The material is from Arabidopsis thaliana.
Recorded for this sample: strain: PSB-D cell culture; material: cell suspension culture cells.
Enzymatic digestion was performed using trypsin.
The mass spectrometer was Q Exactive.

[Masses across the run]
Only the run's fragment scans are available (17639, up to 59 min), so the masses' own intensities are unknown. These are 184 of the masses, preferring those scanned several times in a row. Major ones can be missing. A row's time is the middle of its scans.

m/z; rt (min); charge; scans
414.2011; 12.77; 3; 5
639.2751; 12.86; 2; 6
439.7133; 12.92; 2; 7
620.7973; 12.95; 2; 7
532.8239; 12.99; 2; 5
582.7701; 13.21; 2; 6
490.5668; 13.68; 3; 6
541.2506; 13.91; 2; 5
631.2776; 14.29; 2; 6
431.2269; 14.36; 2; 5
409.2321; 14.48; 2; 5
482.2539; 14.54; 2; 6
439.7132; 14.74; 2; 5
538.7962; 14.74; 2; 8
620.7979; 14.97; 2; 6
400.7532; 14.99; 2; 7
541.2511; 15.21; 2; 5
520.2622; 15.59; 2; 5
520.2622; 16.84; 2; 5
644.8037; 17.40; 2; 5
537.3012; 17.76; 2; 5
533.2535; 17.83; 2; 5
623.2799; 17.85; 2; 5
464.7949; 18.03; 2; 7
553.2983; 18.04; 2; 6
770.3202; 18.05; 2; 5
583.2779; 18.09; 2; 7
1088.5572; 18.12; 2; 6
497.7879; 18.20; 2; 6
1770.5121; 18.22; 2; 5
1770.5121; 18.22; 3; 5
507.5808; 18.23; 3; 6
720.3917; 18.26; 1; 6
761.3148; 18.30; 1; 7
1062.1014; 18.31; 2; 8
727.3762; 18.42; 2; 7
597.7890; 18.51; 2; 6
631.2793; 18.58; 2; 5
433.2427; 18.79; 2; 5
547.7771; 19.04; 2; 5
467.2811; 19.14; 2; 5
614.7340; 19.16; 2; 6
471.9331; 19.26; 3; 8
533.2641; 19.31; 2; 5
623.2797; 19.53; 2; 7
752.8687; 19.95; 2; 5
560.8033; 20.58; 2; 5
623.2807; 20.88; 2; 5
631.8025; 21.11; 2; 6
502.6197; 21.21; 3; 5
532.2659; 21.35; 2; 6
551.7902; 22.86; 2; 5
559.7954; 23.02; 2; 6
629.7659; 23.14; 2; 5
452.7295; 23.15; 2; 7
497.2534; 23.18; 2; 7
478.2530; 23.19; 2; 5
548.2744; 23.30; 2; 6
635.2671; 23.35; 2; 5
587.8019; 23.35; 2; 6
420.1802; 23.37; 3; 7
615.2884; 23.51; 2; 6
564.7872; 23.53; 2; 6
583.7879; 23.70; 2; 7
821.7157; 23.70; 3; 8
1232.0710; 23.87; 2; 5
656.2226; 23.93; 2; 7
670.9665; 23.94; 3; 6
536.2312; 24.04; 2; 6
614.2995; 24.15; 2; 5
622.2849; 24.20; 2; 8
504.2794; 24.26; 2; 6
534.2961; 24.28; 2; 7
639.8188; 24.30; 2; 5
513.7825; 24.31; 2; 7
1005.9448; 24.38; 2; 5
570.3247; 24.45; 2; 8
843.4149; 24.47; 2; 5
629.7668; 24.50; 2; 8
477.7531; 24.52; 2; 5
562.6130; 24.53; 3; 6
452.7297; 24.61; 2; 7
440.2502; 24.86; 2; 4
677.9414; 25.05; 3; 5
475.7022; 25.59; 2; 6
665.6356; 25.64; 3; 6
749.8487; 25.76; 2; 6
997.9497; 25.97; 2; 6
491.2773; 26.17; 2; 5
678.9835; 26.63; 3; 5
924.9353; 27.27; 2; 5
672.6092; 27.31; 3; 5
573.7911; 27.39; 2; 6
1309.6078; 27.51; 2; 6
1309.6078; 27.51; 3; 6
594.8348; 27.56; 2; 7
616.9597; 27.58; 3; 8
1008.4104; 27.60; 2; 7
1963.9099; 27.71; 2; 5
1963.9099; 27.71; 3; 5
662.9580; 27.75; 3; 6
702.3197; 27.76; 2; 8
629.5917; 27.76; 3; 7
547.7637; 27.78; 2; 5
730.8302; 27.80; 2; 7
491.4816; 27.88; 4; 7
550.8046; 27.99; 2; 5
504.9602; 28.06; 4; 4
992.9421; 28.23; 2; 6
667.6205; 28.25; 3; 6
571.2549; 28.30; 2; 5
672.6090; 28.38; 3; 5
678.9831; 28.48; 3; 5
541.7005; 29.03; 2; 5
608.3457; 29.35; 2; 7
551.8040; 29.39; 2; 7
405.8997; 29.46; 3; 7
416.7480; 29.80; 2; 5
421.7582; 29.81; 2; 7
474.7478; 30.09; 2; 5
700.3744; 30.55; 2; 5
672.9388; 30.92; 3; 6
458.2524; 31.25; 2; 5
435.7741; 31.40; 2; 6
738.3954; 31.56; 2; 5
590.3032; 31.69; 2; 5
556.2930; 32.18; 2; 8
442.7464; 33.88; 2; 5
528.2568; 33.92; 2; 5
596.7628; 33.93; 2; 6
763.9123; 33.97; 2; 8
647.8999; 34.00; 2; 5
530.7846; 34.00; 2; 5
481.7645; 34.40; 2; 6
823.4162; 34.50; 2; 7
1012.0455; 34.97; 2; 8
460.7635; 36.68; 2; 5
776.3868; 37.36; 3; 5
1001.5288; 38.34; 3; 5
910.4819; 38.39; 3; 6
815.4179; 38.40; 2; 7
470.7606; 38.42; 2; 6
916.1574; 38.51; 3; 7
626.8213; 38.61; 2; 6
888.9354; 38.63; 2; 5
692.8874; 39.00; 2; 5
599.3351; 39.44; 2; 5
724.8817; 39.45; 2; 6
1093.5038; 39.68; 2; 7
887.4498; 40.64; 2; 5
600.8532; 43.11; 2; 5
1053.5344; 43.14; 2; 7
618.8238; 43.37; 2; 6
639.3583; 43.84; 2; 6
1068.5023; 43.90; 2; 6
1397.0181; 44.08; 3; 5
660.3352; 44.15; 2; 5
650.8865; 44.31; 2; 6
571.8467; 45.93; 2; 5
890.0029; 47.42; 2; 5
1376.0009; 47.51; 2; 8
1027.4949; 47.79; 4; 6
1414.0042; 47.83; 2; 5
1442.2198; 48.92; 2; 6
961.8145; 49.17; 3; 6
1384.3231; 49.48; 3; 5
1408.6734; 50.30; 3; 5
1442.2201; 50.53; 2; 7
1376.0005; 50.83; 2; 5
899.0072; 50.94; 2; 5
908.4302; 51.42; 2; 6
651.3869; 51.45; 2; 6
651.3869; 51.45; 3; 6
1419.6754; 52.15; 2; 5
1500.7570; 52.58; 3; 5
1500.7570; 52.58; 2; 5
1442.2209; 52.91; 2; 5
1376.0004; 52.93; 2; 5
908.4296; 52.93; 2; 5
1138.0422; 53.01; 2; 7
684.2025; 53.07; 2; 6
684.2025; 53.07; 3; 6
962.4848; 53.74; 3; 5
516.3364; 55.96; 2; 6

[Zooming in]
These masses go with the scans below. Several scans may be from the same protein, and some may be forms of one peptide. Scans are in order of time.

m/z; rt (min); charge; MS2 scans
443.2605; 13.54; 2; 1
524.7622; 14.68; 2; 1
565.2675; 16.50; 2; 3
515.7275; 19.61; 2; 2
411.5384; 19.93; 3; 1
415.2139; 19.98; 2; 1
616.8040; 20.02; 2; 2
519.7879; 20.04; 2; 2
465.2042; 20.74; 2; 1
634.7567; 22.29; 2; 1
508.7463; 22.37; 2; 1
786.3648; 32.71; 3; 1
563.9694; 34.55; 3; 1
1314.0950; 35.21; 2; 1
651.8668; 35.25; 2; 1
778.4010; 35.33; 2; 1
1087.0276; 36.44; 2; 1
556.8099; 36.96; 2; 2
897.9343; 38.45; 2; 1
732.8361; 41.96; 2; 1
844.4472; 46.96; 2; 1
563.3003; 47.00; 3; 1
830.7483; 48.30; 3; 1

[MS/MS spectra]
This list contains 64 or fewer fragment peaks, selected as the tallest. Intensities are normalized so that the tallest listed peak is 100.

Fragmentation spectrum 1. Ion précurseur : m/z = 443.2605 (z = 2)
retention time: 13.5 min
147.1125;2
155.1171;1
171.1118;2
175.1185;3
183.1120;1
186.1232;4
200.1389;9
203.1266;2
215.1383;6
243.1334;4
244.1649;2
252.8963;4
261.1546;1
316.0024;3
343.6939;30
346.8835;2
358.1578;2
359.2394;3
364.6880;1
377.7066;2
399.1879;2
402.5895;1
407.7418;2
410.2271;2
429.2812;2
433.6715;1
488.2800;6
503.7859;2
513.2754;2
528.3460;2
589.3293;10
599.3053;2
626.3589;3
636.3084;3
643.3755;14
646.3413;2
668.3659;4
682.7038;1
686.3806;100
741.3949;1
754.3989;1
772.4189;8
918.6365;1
Interpretation: AKPTEAIR
Probability: 99%
Interpreted peaks: 175.1185 y1 | 183.1120 b2-NH3 | 200.1389 b2 | 343.6939 y6 2+ | 359.2394 y3 | 399.1879 internal-PTEA | 407.7418 y7 2+ | 488.2800 y4 | 589.3293 y5 | 668.3659 y6-H2O | 686.3806 y6

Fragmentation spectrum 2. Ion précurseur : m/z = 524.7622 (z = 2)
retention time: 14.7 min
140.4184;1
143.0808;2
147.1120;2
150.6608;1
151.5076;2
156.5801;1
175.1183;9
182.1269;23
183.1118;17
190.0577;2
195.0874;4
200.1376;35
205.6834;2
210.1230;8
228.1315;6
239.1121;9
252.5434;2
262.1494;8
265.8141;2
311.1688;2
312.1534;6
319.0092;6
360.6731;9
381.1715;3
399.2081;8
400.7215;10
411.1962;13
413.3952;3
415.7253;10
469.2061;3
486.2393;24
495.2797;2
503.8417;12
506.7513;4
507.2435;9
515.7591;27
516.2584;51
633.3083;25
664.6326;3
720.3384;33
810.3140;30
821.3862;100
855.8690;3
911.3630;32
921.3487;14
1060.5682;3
Interpretation: QVTSFSHSR
Probability: 99%
Interpreted peaks: 175.1183 y1 | 200.1376 a2 | 210.1230 b2-H2O | 228.1315 b2 | 262.1494 y2 | 311.1688 b3-H2O | 312.1534 b3-NH3 | 360.6731 y6 2+ | 399.2081 y3 | 411.1962 y7 2+ | 486.2393 y4 | 515.7591 precursor-H2O 2+ | 633.3083 y5 | 720.3384 y6 | 821.3862 y7

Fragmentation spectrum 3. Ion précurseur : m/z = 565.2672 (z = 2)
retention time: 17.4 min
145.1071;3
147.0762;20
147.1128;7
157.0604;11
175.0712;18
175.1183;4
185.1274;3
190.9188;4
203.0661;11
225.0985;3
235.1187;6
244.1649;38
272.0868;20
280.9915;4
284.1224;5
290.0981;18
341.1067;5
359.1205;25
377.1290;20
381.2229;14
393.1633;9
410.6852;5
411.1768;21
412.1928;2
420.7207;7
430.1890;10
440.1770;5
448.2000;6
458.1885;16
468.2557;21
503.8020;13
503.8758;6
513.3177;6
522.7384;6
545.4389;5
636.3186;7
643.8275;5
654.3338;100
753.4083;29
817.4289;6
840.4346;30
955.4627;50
Interpretation: SSDSVWSHPK
Probability: 99%
Interpreted peaks: 147.0762 a2 | 147.1128 y1 | 157.0604 b2-H2O | 175.0712 b2 | 203.0661 internal-SD | 225.0985 internal-SH | 235.1187 internal-HP | 244.1649 y2 | 272.0868 b3-H2O | 290.0981 b3 | 359.1205 b4-H2O | 377.1290 b4 | 381.2229 y3 | 393.1633 internal-WSH-H2O | 411.1768 internal-WSH | 420.7207 y7 2+ | 458.1885 b5-H2O | 468.2557 y4 | 636.3186 y5-H2O | 654.3338 y5 | 753.4083 y6 | 840.4346 y7 | 955.4627 y8

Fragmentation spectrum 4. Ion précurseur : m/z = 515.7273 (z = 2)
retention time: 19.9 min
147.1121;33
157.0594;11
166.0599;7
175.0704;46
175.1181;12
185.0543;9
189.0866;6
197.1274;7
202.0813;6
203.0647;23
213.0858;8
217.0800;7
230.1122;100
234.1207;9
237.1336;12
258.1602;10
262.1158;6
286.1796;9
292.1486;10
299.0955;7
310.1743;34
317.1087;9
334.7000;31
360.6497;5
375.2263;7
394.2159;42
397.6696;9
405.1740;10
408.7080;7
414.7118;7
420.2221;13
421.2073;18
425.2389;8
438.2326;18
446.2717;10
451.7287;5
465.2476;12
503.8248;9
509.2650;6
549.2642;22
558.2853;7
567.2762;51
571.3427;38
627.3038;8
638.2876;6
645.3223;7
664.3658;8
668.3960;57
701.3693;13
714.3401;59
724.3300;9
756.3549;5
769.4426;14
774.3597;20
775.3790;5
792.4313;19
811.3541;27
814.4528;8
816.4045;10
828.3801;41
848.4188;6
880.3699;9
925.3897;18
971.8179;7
Interpretation: DSNFEQYK
Probability: 99%
Interpreted peaks: 147.1121 y1 | 175.0704 a2 | 185.0543 b2-H2O | 203.0647 b2 | 299.0955 b3-H2O | 310.1743 y2 | 317.1087 b3 | 405.1740 internal-FEQ | 420.2221 y3-H2O | 421.2073 y3-NH3 | 438.2326 y3 | 549.2642 y4-H2O | 567.2762 y4 | 714.3401 y5 | 811.3541 y6-NH3 | 828.3801 y6

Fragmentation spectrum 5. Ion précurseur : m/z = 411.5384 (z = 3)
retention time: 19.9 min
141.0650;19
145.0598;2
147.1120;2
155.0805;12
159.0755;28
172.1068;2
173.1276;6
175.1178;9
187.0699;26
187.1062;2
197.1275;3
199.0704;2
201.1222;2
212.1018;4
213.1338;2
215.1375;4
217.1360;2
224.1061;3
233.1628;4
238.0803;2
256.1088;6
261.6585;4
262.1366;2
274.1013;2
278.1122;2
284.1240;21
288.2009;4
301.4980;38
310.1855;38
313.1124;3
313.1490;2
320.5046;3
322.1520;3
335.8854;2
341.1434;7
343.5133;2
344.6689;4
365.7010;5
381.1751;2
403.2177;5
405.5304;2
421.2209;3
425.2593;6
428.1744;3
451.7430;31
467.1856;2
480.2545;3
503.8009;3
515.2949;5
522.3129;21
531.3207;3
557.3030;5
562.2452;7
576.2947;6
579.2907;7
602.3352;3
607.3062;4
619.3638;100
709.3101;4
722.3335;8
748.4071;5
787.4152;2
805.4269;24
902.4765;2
Interpretation: GESGPGEPPHLR
Probability: 99%
Interpreted peaks: 145.0598 internal-SG | 155.0805 internal-GP | 159.0755 a2 | 175.1178 y1 | 187.0699 b2 | 212.1018 internal-GPG | 213.1338 y3 2+ | 261.6585 y4 2+ | 274.1013 b3 | 284.1240 internal-PGE | 288.2009 y2 | 310.1855 y5 2+ | 313.1124 b4-H2O | 320.5046 y9 3+ | 341.1434 internal-GPGE | 365.7010 y6-H2O 2+ | 381.1751 internal-PGEP | 403.2177 y7 2+ | 405.5304 precursor-H2O 3+ | 425.2593 y3 | 428.1744 b5 | 451.7430 y8 2+ | 467.1856 b6-H2O | 480.2545 y9 2+ | 522.3129 y4 | 579.2907 y11-H2O 2+ | 602.3352 y5-NH3 | 619.3638 y5 | 748.4071 y6 | 787.4152 y7-H2O | 805.4269 y7 | 902.4765 y8

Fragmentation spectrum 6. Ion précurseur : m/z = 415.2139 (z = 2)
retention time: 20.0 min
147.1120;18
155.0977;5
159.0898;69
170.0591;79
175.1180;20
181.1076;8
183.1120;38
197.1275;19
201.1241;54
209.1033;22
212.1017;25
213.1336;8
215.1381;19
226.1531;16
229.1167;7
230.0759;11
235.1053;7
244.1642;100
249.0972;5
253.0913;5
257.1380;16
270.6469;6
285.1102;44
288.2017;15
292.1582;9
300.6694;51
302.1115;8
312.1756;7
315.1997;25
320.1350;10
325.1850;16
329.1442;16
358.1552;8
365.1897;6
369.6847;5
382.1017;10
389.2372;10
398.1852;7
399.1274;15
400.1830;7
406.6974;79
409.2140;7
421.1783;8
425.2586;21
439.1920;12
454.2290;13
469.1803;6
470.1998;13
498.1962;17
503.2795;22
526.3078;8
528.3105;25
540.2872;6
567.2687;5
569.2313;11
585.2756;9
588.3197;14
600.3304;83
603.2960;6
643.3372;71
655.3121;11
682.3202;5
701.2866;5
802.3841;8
Interpretation: WDNVAPK
Probability: 95%
Interpreted peaks: 147.1120 y1 | 159.0898 imm(W) | 226.1531 y2-H2O | 244.1642 y2 | 302.1115 b2 | 315.1997 y3 | 329.1442 internal-DNV | 399.1274 b3-NH3 | 400.1830 internal-DNVA | 406.6974 precursor-NH3 2+ | 498.1962 b4-NH3 | 528.3105 y5 | 569.2313 b5-NH3 | 643.3372 y6

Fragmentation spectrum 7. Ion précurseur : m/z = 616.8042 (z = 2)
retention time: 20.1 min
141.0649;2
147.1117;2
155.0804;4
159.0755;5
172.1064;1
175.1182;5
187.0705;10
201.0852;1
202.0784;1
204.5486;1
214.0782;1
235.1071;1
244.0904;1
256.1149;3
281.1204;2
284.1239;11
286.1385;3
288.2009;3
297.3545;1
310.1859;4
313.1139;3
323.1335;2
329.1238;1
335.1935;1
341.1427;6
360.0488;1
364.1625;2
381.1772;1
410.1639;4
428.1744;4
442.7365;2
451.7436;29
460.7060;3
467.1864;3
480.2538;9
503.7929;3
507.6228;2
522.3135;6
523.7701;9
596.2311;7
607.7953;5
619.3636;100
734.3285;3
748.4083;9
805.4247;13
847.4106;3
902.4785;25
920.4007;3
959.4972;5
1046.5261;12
Same neutral mass as scan 5, at another charge and at about the same time. The peaks in common include scan 5's y2, y4, y5, y6, y7, y8, y8 2+ and y9 2+.
Interpretation: GESGPGEPPHLR
Probability: 99%
Interpreted peaks: 155.0804 internal-GP | 159.0755 a2 | 175.1182 y1 | 187.0705 b2 | 284.1239 internal-PGE | 288.2009 y2 | 313.1139 b4-H2O | 341.1427 internal-GPGE | 381.1772 internal-PGEP | 410.1639 b5-H2O | 428.1744 b5 | 442.7365 y8-H2O 2+ | 451.7436 y8 2+ | 467.1864 b6-H2O | 480.2538 y9 2+ | 522.3135 y4 | 523.7701 y10 2+ | 596.2311 b7-H2O | 607.7953 precursor-H2O 2+ | 619.3636 y5 | 748.4083 y6 | 805.4247 y7 | 902.4785 y8 | 959.4972 y9 | 1046.5261 y10

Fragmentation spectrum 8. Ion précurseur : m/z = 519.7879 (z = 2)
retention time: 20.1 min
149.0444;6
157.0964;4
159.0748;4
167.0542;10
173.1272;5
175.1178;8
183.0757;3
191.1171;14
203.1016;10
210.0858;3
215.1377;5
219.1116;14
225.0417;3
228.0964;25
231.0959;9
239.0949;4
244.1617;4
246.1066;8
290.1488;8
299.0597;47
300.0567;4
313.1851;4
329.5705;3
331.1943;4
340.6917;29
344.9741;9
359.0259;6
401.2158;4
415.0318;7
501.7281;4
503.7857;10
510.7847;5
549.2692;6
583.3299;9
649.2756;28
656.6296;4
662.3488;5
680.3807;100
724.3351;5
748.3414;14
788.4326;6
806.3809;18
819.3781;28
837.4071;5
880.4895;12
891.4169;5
Interpretation: ASSLPSHALR
Probability: 98%
Interpreted peaks: 159.0748 b2 | 175.1178 y1 | 228.0964 b3-H2O | 246.1066 b3 | 340.6917 y6 2+ | 510.7847 precursor-H2O 2+ | 583.3299 y5 | 680.3807 y6 | 880.4895 y8

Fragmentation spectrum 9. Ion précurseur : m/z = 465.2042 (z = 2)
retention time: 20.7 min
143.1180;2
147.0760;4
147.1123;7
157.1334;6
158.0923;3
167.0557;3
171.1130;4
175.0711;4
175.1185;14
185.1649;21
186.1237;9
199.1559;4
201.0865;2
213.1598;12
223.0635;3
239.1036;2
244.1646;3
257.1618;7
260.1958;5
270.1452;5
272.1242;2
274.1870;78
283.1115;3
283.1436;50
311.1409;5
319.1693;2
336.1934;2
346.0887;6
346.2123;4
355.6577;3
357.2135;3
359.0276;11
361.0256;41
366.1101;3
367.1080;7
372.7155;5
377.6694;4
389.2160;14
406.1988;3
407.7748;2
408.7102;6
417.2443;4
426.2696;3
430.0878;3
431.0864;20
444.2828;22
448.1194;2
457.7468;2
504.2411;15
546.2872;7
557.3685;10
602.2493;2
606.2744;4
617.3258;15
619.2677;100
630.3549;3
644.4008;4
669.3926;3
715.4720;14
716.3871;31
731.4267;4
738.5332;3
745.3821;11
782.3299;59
Interpretation: FYDDDVR
Probability: 99%
Interpreted peaks: 158.0923 y1-NH3 | 175.1185 y1 | 257.1618 y2-NH3 | 274.1870 y2 | 283.1436 a2 | 311.1409 b2 | 346.0887 internal-DDD | 389.2160 y3 | 504.2411 y4 | 619.2677 y5 | 782.3299 y6

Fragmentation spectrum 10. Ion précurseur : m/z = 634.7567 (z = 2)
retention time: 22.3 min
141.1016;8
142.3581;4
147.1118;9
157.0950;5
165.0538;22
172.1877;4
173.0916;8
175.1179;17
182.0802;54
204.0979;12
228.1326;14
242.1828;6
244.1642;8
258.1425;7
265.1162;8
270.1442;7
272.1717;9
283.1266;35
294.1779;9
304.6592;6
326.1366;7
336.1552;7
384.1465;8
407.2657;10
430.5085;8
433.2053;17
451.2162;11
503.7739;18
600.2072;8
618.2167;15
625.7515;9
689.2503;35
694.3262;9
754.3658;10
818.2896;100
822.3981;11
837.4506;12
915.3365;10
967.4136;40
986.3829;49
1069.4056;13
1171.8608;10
Interpretation: DDYSHAEPATY
Probability: 99%
Interpreted peaks: 173.0916 internal-AT | 182.0802 y1 | 265.1162 y2-H2O | 270.1442 internal-PAT | 283.1266 y2 | 336.1552 y3-H2O | 433.2053 y4-H2O | 451.2162 y4 | 600.2072 b5-H2O | 618.2167 b5 | 625.7515 precursor-H2O 2+ | 689.2503 b6 | 818.2896 b7 | 915.3365 b8 | 986.3829 b9 | 1069.4056 b10-H2O

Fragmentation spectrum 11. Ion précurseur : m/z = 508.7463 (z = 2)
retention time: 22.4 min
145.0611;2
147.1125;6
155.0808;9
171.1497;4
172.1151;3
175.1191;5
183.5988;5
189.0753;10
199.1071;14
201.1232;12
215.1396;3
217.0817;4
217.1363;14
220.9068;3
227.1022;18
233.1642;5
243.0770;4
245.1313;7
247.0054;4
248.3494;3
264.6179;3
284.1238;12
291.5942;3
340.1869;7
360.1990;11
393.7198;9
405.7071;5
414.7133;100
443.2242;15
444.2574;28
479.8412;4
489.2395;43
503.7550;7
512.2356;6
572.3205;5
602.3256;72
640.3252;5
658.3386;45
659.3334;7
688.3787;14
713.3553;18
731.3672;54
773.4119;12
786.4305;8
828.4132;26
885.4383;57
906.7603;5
Interpretation: MGPELENAR
Probability: 99%
Interpreted peaks: 155.0808 internal-GP | 175.1191 y1 | 199.1071 internal-PE-CO | 227.1022 internal-PE | 284.1238 internal-GPE | 340.1869 internal-PEL | 360.1990 y3 | 405.7071 y7-H2O 2+ | 414.7133 y7 2+ | 443.2242 y8 2+ | 489.2395 y4 | 602.3256 y5 | 713.3553 y6-H2O | 731.3672 y6 | 828.4132 y7 | 885.4383 y8

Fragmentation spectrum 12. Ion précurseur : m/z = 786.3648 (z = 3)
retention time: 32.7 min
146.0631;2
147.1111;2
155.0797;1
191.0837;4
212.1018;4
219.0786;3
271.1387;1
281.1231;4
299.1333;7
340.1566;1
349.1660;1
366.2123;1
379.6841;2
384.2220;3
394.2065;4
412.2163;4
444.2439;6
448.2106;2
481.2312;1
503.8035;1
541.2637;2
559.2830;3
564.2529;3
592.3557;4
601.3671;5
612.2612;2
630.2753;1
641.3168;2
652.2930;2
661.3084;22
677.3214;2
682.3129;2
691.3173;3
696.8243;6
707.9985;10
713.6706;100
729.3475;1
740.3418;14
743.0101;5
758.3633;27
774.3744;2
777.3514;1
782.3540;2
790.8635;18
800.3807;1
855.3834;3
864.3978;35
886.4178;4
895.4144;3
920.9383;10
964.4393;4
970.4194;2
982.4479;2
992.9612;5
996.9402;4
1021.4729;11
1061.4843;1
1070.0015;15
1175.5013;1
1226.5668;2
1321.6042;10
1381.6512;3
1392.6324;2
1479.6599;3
Interpretation: MSPGGSIFTSAPNQSHPPGSASDK
Probability: 99%
Interpreted peaks: 147.1111 y1 | 155.0797 internal-PG | 191.0837 a2 | 212.1018 internal-PN | 219.0786 b2 | 299.1333 internal-SPGG | 340.1566 internal-PNQ | 349.1660 y3 | 379.6841 y8 2+ | 412.2163 internal-PGGSI | 448.2106 y9 2+ | 559.2830 internal-PGGSIF | 564.2529 y6 | 630.2753 b7 | 652.2930 y13-H2O 2+ | 661.3084 y7 | 696.8243 y14 2+ | 713.6706 y22 3+ | 740.3418 y15 2+ | 758.3633 y8 | 777.3514 b8 | 782.3540 y16-NH3 2+ | 790.8635 y16 2+ | 855.3834 y17-H2O 2+ | 864.3978 y17 2+ | 895.4144 y9 | 920.9383 y18 2+ | 964.4393 y10-H2O | 982.4479 y10 | 992.9612 y20 2+ | 1021.4729 y21 2+ | 1061.4843 y22-NH3 2+ | 1070.0015 y22 2+ | 1321.6042 y13 | 1392.6324 y14 | 1479.6599 y15

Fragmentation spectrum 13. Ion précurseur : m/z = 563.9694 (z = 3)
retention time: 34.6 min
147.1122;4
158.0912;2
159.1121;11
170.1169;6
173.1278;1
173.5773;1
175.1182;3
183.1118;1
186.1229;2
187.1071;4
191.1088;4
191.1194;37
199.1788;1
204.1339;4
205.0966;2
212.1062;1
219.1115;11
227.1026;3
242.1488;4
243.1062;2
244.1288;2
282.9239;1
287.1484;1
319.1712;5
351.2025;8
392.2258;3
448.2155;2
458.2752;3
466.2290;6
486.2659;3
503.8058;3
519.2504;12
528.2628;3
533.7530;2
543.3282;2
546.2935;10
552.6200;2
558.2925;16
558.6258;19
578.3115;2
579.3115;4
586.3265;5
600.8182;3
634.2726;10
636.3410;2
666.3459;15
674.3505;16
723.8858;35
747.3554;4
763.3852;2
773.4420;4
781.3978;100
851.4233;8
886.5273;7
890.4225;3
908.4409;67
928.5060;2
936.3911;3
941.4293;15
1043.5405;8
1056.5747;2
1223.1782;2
Interpretation: KDVFRPSLLDAESGR
Probability: 99%
Interpreted peaks: 158.0912 y1-NH3 | 175.1182 y1 | 227.1026 b2-NH3 | 244.1288 b2 | 319.1712 y3 | 448.2155 y4 | 519.2504 y5 | 558.2925 precursor-NH3 3+ | 558.6258 precursor-NH3 3+ isotope | 586.3265 b10 2+ | 600.8182 y11 2+ | 634.2726 y6 | 674.3505 y12 2+ | 723.8858 y13 2+ | 747.3554 y7 | 781.3978 y14 2+
Looks chimeric with: AFGGQSLDFGK, charge 2, m/z 563.78; its peaks: 147.1122 y1 | 204.1339 y2 | 219.1115 b2 | 351.2025 y3 | 466.2290 y4 | 579.3115 y5 | 666.3459 y6 | 851.4233 y8 | 908.4409 y9

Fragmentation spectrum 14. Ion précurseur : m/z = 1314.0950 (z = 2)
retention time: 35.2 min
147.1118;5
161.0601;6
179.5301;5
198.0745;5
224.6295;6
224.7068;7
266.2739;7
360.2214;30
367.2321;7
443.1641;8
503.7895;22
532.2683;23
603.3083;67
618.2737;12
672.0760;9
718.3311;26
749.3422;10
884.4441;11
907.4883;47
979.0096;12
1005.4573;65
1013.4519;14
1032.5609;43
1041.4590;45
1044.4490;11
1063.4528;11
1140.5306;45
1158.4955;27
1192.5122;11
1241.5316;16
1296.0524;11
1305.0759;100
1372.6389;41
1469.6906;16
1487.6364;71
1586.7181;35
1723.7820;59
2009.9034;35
Interpretation: ASSGLSDGSAAHVDLTGGYYDAGDNVK
Probability: 90%
Interpreted peaks: 147.1118 y1 | 360.2214 y3 | 532.2683 y5 | 603.3083 y6 | 618.2737 b7 | 718.3311 y7 | 1005.4573 y20 2+ | 1013.4519 a12 | 1041.4590 b12 | 1044.4490 y9 | 1140.5306 b13 | 1158.4955 y11 | 1241.5316 y12-H2O | 1305.0759 precursor-H2O 2+ | 1372.6389 y13 | 1469.6906 b16 | 1487.6364 y14 | 1586.7181 y15 | 1723.7820 y16 | 2009.9034 y20

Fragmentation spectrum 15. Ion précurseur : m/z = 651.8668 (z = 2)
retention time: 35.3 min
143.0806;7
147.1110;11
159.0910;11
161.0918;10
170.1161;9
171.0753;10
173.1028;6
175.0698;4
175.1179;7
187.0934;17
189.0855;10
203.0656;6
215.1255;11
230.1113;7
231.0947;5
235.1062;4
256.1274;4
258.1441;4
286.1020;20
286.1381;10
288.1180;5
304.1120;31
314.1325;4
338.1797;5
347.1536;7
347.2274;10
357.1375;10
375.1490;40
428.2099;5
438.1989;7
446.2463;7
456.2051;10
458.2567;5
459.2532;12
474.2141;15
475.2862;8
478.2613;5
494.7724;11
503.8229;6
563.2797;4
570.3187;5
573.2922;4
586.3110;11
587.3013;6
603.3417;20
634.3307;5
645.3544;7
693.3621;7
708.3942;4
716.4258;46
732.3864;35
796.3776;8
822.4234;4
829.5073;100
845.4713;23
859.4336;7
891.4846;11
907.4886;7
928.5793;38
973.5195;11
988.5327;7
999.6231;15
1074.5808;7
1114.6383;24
Interpretation: STDAVILQQSLK
Probability: 99%
Interpreted peaks: 147.1110 y1 | 161.0918 a2 | 171.0753 b2-H2O | 189.0855 b2 | 286.1020 b3-H2O | 286.1381 internal-DAV | 288.1180 internal-TDA | 304.1120 b3 | 347.1536 a4 | 347.2274 y3 | 357.1375 b4-H2O | 375.1490 b4 | 456.2051 b5-H2O | 458.2567 y4-NH3 | 474.2141 b5 | 475.2862 y4 | 586.3110 y5-NH3 | 587.3013 b6 | 603.3417 y5 | 716.4258 y6 | 829.5073 y7 | 928.5793 y8 | 999.6231 y9 | 1114.6383 y10
Looks chimeric with: ETTQLSDEILR, charge 2, m/z 652.84; its peaks: 175.1179 y1 | 231.0947 b2 | 645.3544 y5 | 732.3864 y6 | 845.4713 y7 | 973.5195 y8

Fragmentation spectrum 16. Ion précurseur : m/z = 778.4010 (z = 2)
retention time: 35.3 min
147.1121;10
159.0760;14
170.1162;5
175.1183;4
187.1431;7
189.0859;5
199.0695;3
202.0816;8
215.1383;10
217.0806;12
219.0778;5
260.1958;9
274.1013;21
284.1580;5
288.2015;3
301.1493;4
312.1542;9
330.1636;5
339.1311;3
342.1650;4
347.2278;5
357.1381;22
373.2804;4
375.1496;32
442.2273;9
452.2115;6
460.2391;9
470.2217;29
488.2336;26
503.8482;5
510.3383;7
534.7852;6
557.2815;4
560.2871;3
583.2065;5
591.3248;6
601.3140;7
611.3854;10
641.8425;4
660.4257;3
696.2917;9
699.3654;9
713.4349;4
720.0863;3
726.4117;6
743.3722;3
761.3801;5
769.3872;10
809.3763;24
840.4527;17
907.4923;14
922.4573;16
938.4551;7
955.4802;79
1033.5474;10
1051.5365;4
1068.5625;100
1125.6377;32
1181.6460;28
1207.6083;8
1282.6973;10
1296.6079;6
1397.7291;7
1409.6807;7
Interpretation: SADTLIDNDTHLIK
Probability: 99%
Interpreted peaks: 147.1121 y1 | 159.0760 b2 | 187.1431 internal-TL-CO | 189.0859 internal-DT-CO | 199.0695 internal-DT-H2O | 215.1383 internal-TL | 217.0806 internal-DT | 260.1958 y2 | 274.1013 b3 | 312.1542 internal-DTL-H2O | 330.1636 internal-DTL | 357.1381 b4-H2O | 373.2804 y3 | 375.1496 b4 | 460.2391 a5 | 470.2217 b5-H2O | 488.2336 b5 | 510.3383 y4 | 534.7852 y9 2+ | 591.3248 y10 2+ | 601.3140 b6 | 611.3854 y5 | 699.3654 y12 2+ | 726.4117 y6 | 769.3872 precursor-H2O 2+ | 840.4527 y7 | 938.4551 y8-NH3 | 955.4802 y8 | 1051.5365 y9-NH3 | 1068.5625 y9 | 1181.6460 y10 | 1282.6973 y11 | 1296.6079 b12 | 1397.7291 y12 | 1409.6807 b13

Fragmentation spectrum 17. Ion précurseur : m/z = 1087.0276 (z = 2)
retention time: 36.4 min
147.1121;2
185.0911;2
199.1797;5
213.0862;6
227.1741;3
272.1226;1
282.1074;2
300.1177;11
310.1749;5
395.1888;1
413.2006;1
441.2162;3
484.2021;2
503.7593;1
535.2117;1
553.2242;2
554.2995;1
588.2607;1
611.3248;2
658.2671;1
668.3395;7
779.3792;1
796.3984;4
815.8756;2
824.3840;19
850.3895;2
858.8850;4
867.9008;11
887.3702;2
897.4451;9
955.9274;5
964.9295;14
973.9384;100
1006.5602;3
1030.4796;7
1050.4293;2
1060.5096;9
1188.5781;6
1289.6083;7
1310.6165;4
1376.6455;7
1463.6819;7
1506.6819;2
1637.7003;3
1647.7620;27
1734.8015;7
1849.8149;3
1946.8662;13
Interpretation: ILPDSPSSSTQYTQGGLMYK
Probability: 99%
Interpreted peaks: 147.1121 y1 | 185.0911 internal-SP | 199.1797 a2 | 213.0862 internal-PD | 227.1741 b2 | 272.1226 internal-SPS | 282.1074 internal-PDS-H2O | 300.1177 internal-PDS | 310.1749 y2 | 413.2006 internal-LPDS | 441.2162 y3 | 484.2021 internal-PDSPS | 554.2995 y4 | 588.2607 internal-PSSSTQ | 611.3248 y5 | 668.3395 y6 | 796.3984 y7 | 815.8756 y15-NH3 2+ | 824.3840 y15 2+ | 867.9008 y16 2+ | 897.4451 y8 | 964.9295 y18-H2O 2+ | 973.9384 y18 2+ | 1030.4796 y19 2+ | 1060.5096 y9 | 1289.6083 y11 | 1376.6455 y12 | 1463.6819 y13 | 1647.7620 y15 | 1734.8015 y16 | 1849.8149 y17 | 1946.8662 y18

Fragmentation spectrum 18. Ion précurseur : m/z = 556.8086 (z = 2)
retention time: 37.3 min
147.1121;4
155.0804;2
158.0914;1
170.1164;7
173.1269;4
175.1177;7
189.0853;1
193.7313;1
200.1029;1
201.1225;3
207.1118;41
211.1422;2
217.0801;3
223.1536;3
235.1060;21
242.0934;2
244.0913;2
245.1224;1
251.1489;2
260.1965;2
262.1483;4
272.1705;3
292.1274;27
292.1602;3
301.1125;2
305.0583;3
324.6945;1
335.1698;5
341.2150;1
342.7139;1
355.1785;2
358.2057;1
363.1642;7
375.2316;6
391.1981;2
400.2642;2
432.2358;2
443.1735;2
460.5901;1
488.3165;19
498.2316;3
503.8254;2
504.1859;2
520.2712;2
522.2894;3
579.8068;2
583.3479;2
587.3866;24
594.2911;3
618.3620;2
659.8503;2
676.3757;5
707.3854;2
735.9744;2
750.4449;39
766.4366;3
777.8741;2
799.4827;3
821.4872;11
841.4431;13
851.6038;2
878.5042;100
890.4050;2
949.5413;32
Interpretation: YAGAYVLLSR
Probability: 99%
Interpreted peaks: 158.0914 y1-NH3 | 173.1269 internal-LS-CO | 175.1177 y1 | 200.1029 internal-AGA | 201.1225 internal-LS | 207.1118 a2 | 235.1060 b2 | 245.1224 y2-NH3 | 262.1483 y2 | 292.1274 b3 | 335.1698 a4 | 358.2057 y3-NH3 | 363.1642 b4 | 375.2316 y3 | 391.1981 internal-GAYV | 488.3165 y4 | 587.3866 y5 | 750.4449 y6 | 821.4872 y7 | 878.5042 y8 | 949.5413 y9

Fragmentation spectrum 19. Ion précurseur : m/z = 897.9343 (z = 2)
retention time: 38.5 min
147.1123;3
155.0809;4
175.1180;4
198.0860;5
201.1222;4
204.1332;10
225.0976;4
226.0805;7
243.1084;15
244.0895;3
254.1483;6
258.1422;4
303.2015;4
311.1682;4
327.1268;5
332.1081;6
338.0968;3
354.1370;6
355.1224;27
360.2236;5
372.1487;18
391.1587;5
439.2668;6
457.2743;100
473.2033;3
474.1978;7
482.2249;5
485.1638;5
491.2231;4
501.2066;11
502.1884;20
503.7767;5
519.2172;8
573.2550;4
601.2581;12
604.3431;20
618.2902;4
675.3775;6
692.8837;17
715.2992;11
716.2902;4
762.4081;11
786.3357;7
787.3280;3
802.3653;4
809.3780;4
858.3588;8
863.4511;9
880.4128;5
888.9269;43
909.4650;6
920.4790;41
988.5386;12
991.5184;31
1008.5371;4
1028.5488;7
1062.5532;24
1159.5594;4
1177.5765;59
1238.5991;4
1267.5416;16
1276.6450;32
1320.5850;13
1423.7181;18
Interpretation: QNEFVDAAGTSAFPGVGK
Probability: 99%
Interpreted peaks: 147.1123 y1 | 155.0809 internal-PG | 204.1332 y2 | 225.0976 b2-H2O | 226.0805 b2-NH3 | 243.1084 b2 | 244.0895 internal-NE | 254.1483 internal-PGV | 303.2015 y3 | 311.1682 internal-PGVG | 354.1370 b3-H2O | 355.1224 b3-NH3 | 360.2236 y4 | 372.1487 b3 | 391.1587 internal-NEF | 457.2743 y5 | 491.2231 a4 | 501.2066 b4-H2O | 502.1884 b4-NH3 | 519.2172 b4 | 601.2581 b5-NH3 | 604.3431 y6 | 618.2902 b5 | 675.3775 y7 | 715.2992 b6-H2O | 716.2902 b6-NH3 | 762.4081 y8 | 786.3357 b7-H2O | 787.3280 b7-NH3 | 858.3588 b8-NH3 | 863.4511 y9 | 888.9269 precursor-H2O 2+ | 920.4790 y10 | 991.5184 y11 | 1062.5532 y12 | 1159.5594 y13-H2O | 1177.5765 y13 | 1276.6450 y14 | 1320.5850 b13-H2O | 1423.7181 y15

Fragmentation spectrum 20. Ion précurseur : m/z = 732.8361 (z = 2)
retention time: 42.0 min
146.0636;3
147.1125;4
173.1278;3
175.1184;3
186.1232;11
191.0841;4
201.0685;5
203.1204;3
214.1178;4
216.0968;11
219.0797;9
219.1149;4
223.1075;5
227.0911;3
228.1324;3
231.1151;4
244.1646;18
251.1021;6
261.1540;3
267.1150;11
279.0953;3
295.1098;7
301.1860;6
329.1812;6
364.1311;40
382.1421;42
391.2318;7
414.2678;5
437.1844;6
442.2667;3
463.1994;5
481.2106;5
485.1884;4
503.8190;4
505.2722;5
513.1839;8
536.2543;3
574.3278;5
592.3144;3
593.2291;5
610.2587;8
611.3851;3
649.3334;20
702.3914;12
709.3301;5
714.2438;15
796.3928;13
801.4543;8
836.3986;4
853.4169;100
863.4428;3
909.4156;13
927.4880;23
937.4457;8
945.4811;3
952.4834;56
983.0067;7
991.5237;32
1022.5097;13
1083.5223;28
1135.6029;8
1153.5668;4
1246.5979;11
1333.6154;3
Interpretation: MSYMVGFGSNFPK
Probability: 99%
Interpreted peaks: 147.1125 y1 | 191.0841 a2 | 201.0685 b2-H2O | 203.1204 internal-MV-CO | 219.0797 b2 | 223.1075 internal-SY-CO | 231.1151 internal-MV | 244.1646 y2 | 251.1021 internal-SY | 267.1150 internal-YM-CO | 295.1098 internal-YM | 364.1311 b3-H2O | 382.1421 b3 | 391.2318 y3 | 481.2106 internal-SYMV | 485.1884 a4 | 505.2722 y4 | 513.1839 b4 | 592.3144 y5 | 649.3334 y6 | 796.3928 y7 | 836.3986 y8-NH3 | 853.4169 y8 | 952.4834 y9 | 1083.5223 y10 | 1246.5979 y11 | 1333.6154 y12
Looks chimeric with: GTGLILGTEFVDNK, charge 2, m/z 732.39; its peaks: 216.0968 b3 | 261.1540 y2 | 329.1812 b4 | 442.2667 b5 | 1022.5097 y9

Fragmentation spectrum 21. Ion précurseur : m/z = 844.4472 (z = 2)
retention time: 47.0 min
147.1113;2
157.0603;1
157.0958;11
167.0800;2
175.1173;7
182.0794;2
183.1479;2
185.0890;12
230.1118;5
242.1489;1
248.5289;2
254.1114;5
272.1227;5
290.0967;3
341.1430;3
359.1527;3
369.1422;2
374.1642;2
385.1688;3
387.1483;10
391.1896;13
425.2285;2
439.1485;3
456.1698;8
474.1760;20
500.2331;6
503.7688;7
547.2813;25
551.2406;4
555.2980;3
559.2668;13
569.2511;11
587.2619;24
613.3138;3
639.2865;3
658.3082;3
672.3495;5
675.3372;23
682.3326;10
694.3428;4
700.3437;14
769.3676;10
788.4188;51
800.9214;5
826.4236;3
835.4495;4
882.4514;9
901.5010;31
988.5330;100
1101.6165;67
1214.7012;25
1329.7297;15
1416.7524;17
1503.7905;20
Interpretation: SPSSDLLSILQGVTDR
Probability: 99%
Interpreted peaks: 157.0958 a2 | 167.0800 b2-H2O | 175.1173 y1 | 185.0890 b2 | 242.1489 internal-LQ | 254.1114 b3-H2O | 272.1227 b3 | 290.0967 internal-SSD | 341.1430 b4-H2O | 359.1527 b4 | 374.1642 y3-NH3 | 387.1483 internal-PSSD | 391.1896 y3 | 456.1698 b5-H2O | 474.1760 b5 | 500.2331 internal-PSSDL | 547.2813 y5 | 559.2668 a6 | 569.2511 b6-H2O | 587.2619 b6 | 613.3138 internal-PSSDLL | 658.3082 y6-NH3 | 672.3495 a7 | 675.3372 y6 | 682.3326 b7-H2O | 700.3437 b7 | 769.3676 b8-H2O | 788.4188 y7 | 800.9214 y15 2+ | 882.4514 b9-H2O | 901.5010 y8 | 988.5330 y9 | 1101.6165 y10 | 1214.7012 y11 | 1329.7297 y12 | 1416.7524 y13 | 1503.7905 y14

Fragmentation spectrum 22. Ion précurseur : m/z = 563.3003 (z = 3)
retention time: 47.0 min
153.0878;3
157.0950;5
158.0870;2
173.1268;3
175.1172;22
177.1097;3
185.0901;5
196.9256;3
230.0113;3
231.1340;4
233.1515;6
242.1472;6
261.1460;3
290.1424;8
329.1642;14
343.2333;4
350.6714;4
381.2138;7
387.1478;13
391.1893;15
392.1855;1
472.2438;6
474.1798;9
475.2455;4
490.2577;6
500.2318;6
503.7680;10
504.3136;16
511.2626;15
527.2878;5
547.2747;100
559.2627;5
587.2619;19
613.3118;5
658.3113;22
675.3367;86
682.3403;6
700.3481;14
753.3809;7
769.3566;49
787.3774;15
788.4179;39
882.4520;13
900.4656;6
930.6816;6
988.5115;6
Same neutral mass as scan 21, in a different charge state and at about the same time. Shared peaks include scan 21's b5, b6, b7, y1, y3, y5, y6 and y7.
Interpretation: SPSSDLLSILQGVTDR
Probability: 99%
Interpreted peaks: 157.0950 a2 | 175.1172 y1 | 185.0901 b2 | 242.1472 internal-LQ | 290.1424 y2 | 329.1642 y6-H2O 2+ | 387.1478 internal-PSSD | 391.1893 y3 | 472.2438 y4-H2O | 474.1798 b5 | 490.2577 y4 | 500.2318 internal-PSSDL | 547.2747 y5 | 587.2619 b6 | 613.3118 internal-PSSDLL | 658.3113 y6-NH3 | 675.3367 y6 | 682.3403 b7-H2O | 700.3481 b7 | 787.3774 b8 | 788.4179 y7 | 882.4520 b9-H2O | 900.4656 b9

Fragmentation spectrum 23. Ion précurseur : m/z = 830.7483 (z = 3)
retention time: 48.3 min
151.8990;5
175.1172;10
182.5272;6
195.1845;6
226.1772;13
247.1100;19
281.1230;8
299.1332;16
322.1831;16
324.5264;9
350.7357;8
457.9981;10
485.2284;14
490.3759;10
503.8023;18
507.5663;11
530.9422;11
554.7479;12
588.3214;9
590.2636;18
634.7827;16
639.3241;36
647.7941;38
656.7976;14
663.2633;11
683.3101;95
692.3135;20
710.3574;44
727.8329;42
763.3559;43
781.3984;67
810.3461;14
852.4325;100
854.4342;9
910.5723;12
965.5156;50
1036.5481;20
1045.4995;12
Interpretation: VSPSNPGSDVAAETAAALAAASMVFR
Probability: 90%
Interpreted peaks: 175.1172 y1 | 281.1230 internal-PSN-H2O | 299.1332 internal-PSN | 322.1831 y2 | 485.2284 b5 | 639.3241 y5 | 710.3574 y6 | 781.3984 y7 | 852.4325 y8 | 965.5156 y9 | 1036.5481 y10

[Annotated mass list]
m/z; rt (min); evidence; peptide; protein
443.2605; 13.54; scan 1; AKPTEAIR; TWD40-2
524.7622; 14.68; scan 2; QVTSFSHSR; EXA1
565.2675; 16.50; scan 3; SSDSVWSHPK; EXA1
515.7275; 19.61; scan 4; DSNFEQYK; CEL3
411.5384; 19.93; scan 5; GESGPGEPPHLR; EXA1
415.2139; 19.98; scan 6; WDNVAPK; EXA1
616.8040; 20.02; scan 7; GESGPGEPPHLR; EXA1
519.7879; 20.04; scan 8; ASSLPSHALR; CEL3
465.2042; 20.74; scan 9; FYDDDVR; TWD40-2
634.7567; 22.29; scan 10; DDYSHAEPATY; CEL3
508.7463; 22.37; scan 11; MGPELENAR; CEL3
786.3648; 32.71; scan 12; MSPGGSIFTSAPNQSHPPGSASDK; EXA1
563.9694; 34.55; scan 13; KDVFRPSLLDAESGR; EXA1
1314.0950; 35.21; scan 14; ASSGLSDGSAAHVDLTGGYYDAGDNVK; CEL3
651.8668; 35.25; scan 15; STDAVILQQSLK; At4g28400
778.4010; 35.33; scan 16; SADTLIDNDTHLIK; EXA1
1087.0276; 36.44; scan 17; ILPDSPSSSTQYTQGGLMYK; CEL3
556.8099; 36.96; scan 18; YAGAYVLLSR; CEL3 (or a close relative)
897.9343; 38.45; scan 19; QNEFVDAAGTSAFPGVGK; EXA1
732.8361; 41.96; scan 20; MSYMVGFGSNFPK; a variant or close relative of CEL3
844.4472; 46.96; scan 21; SPSSDLLSILQGVTDR; EXA1
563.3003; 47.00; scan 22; SPSSDLLSILQGVTDR; EXA1
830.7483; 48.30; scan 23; VSPSNPGSDVAAETAAALAAASMVFR; a variant or close relative of CEL3

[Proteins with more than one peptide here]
- Scans 1 and 9: 2 peptides of Transducin/WD40 repeat-like superfamily protein (TWD40-2, F4KIH8). These scans cover residues 76-83 and 92-98 of its 1377 residues.
- Scans 2, 3, 5, 6, 7, 12, 13, 16, 19, 21 and 22: 9 peptides of Protein ESSENTIAL FOR POTEXVIRUS ACCUMULATION 1 (EXA1, Q9FMM3). These scans cover residues 85-99, 135-141, 238-246, 262-297, 483-492, 618-635, 749-764 and 1151-1164 of its 1714 residues.
- Scans 4, 8, 10, 11, 14, 17, 18, 20 and 23: 9 peptides of Endoglucanase 9 (CEL3, Q9C9H5) or of its close relatives.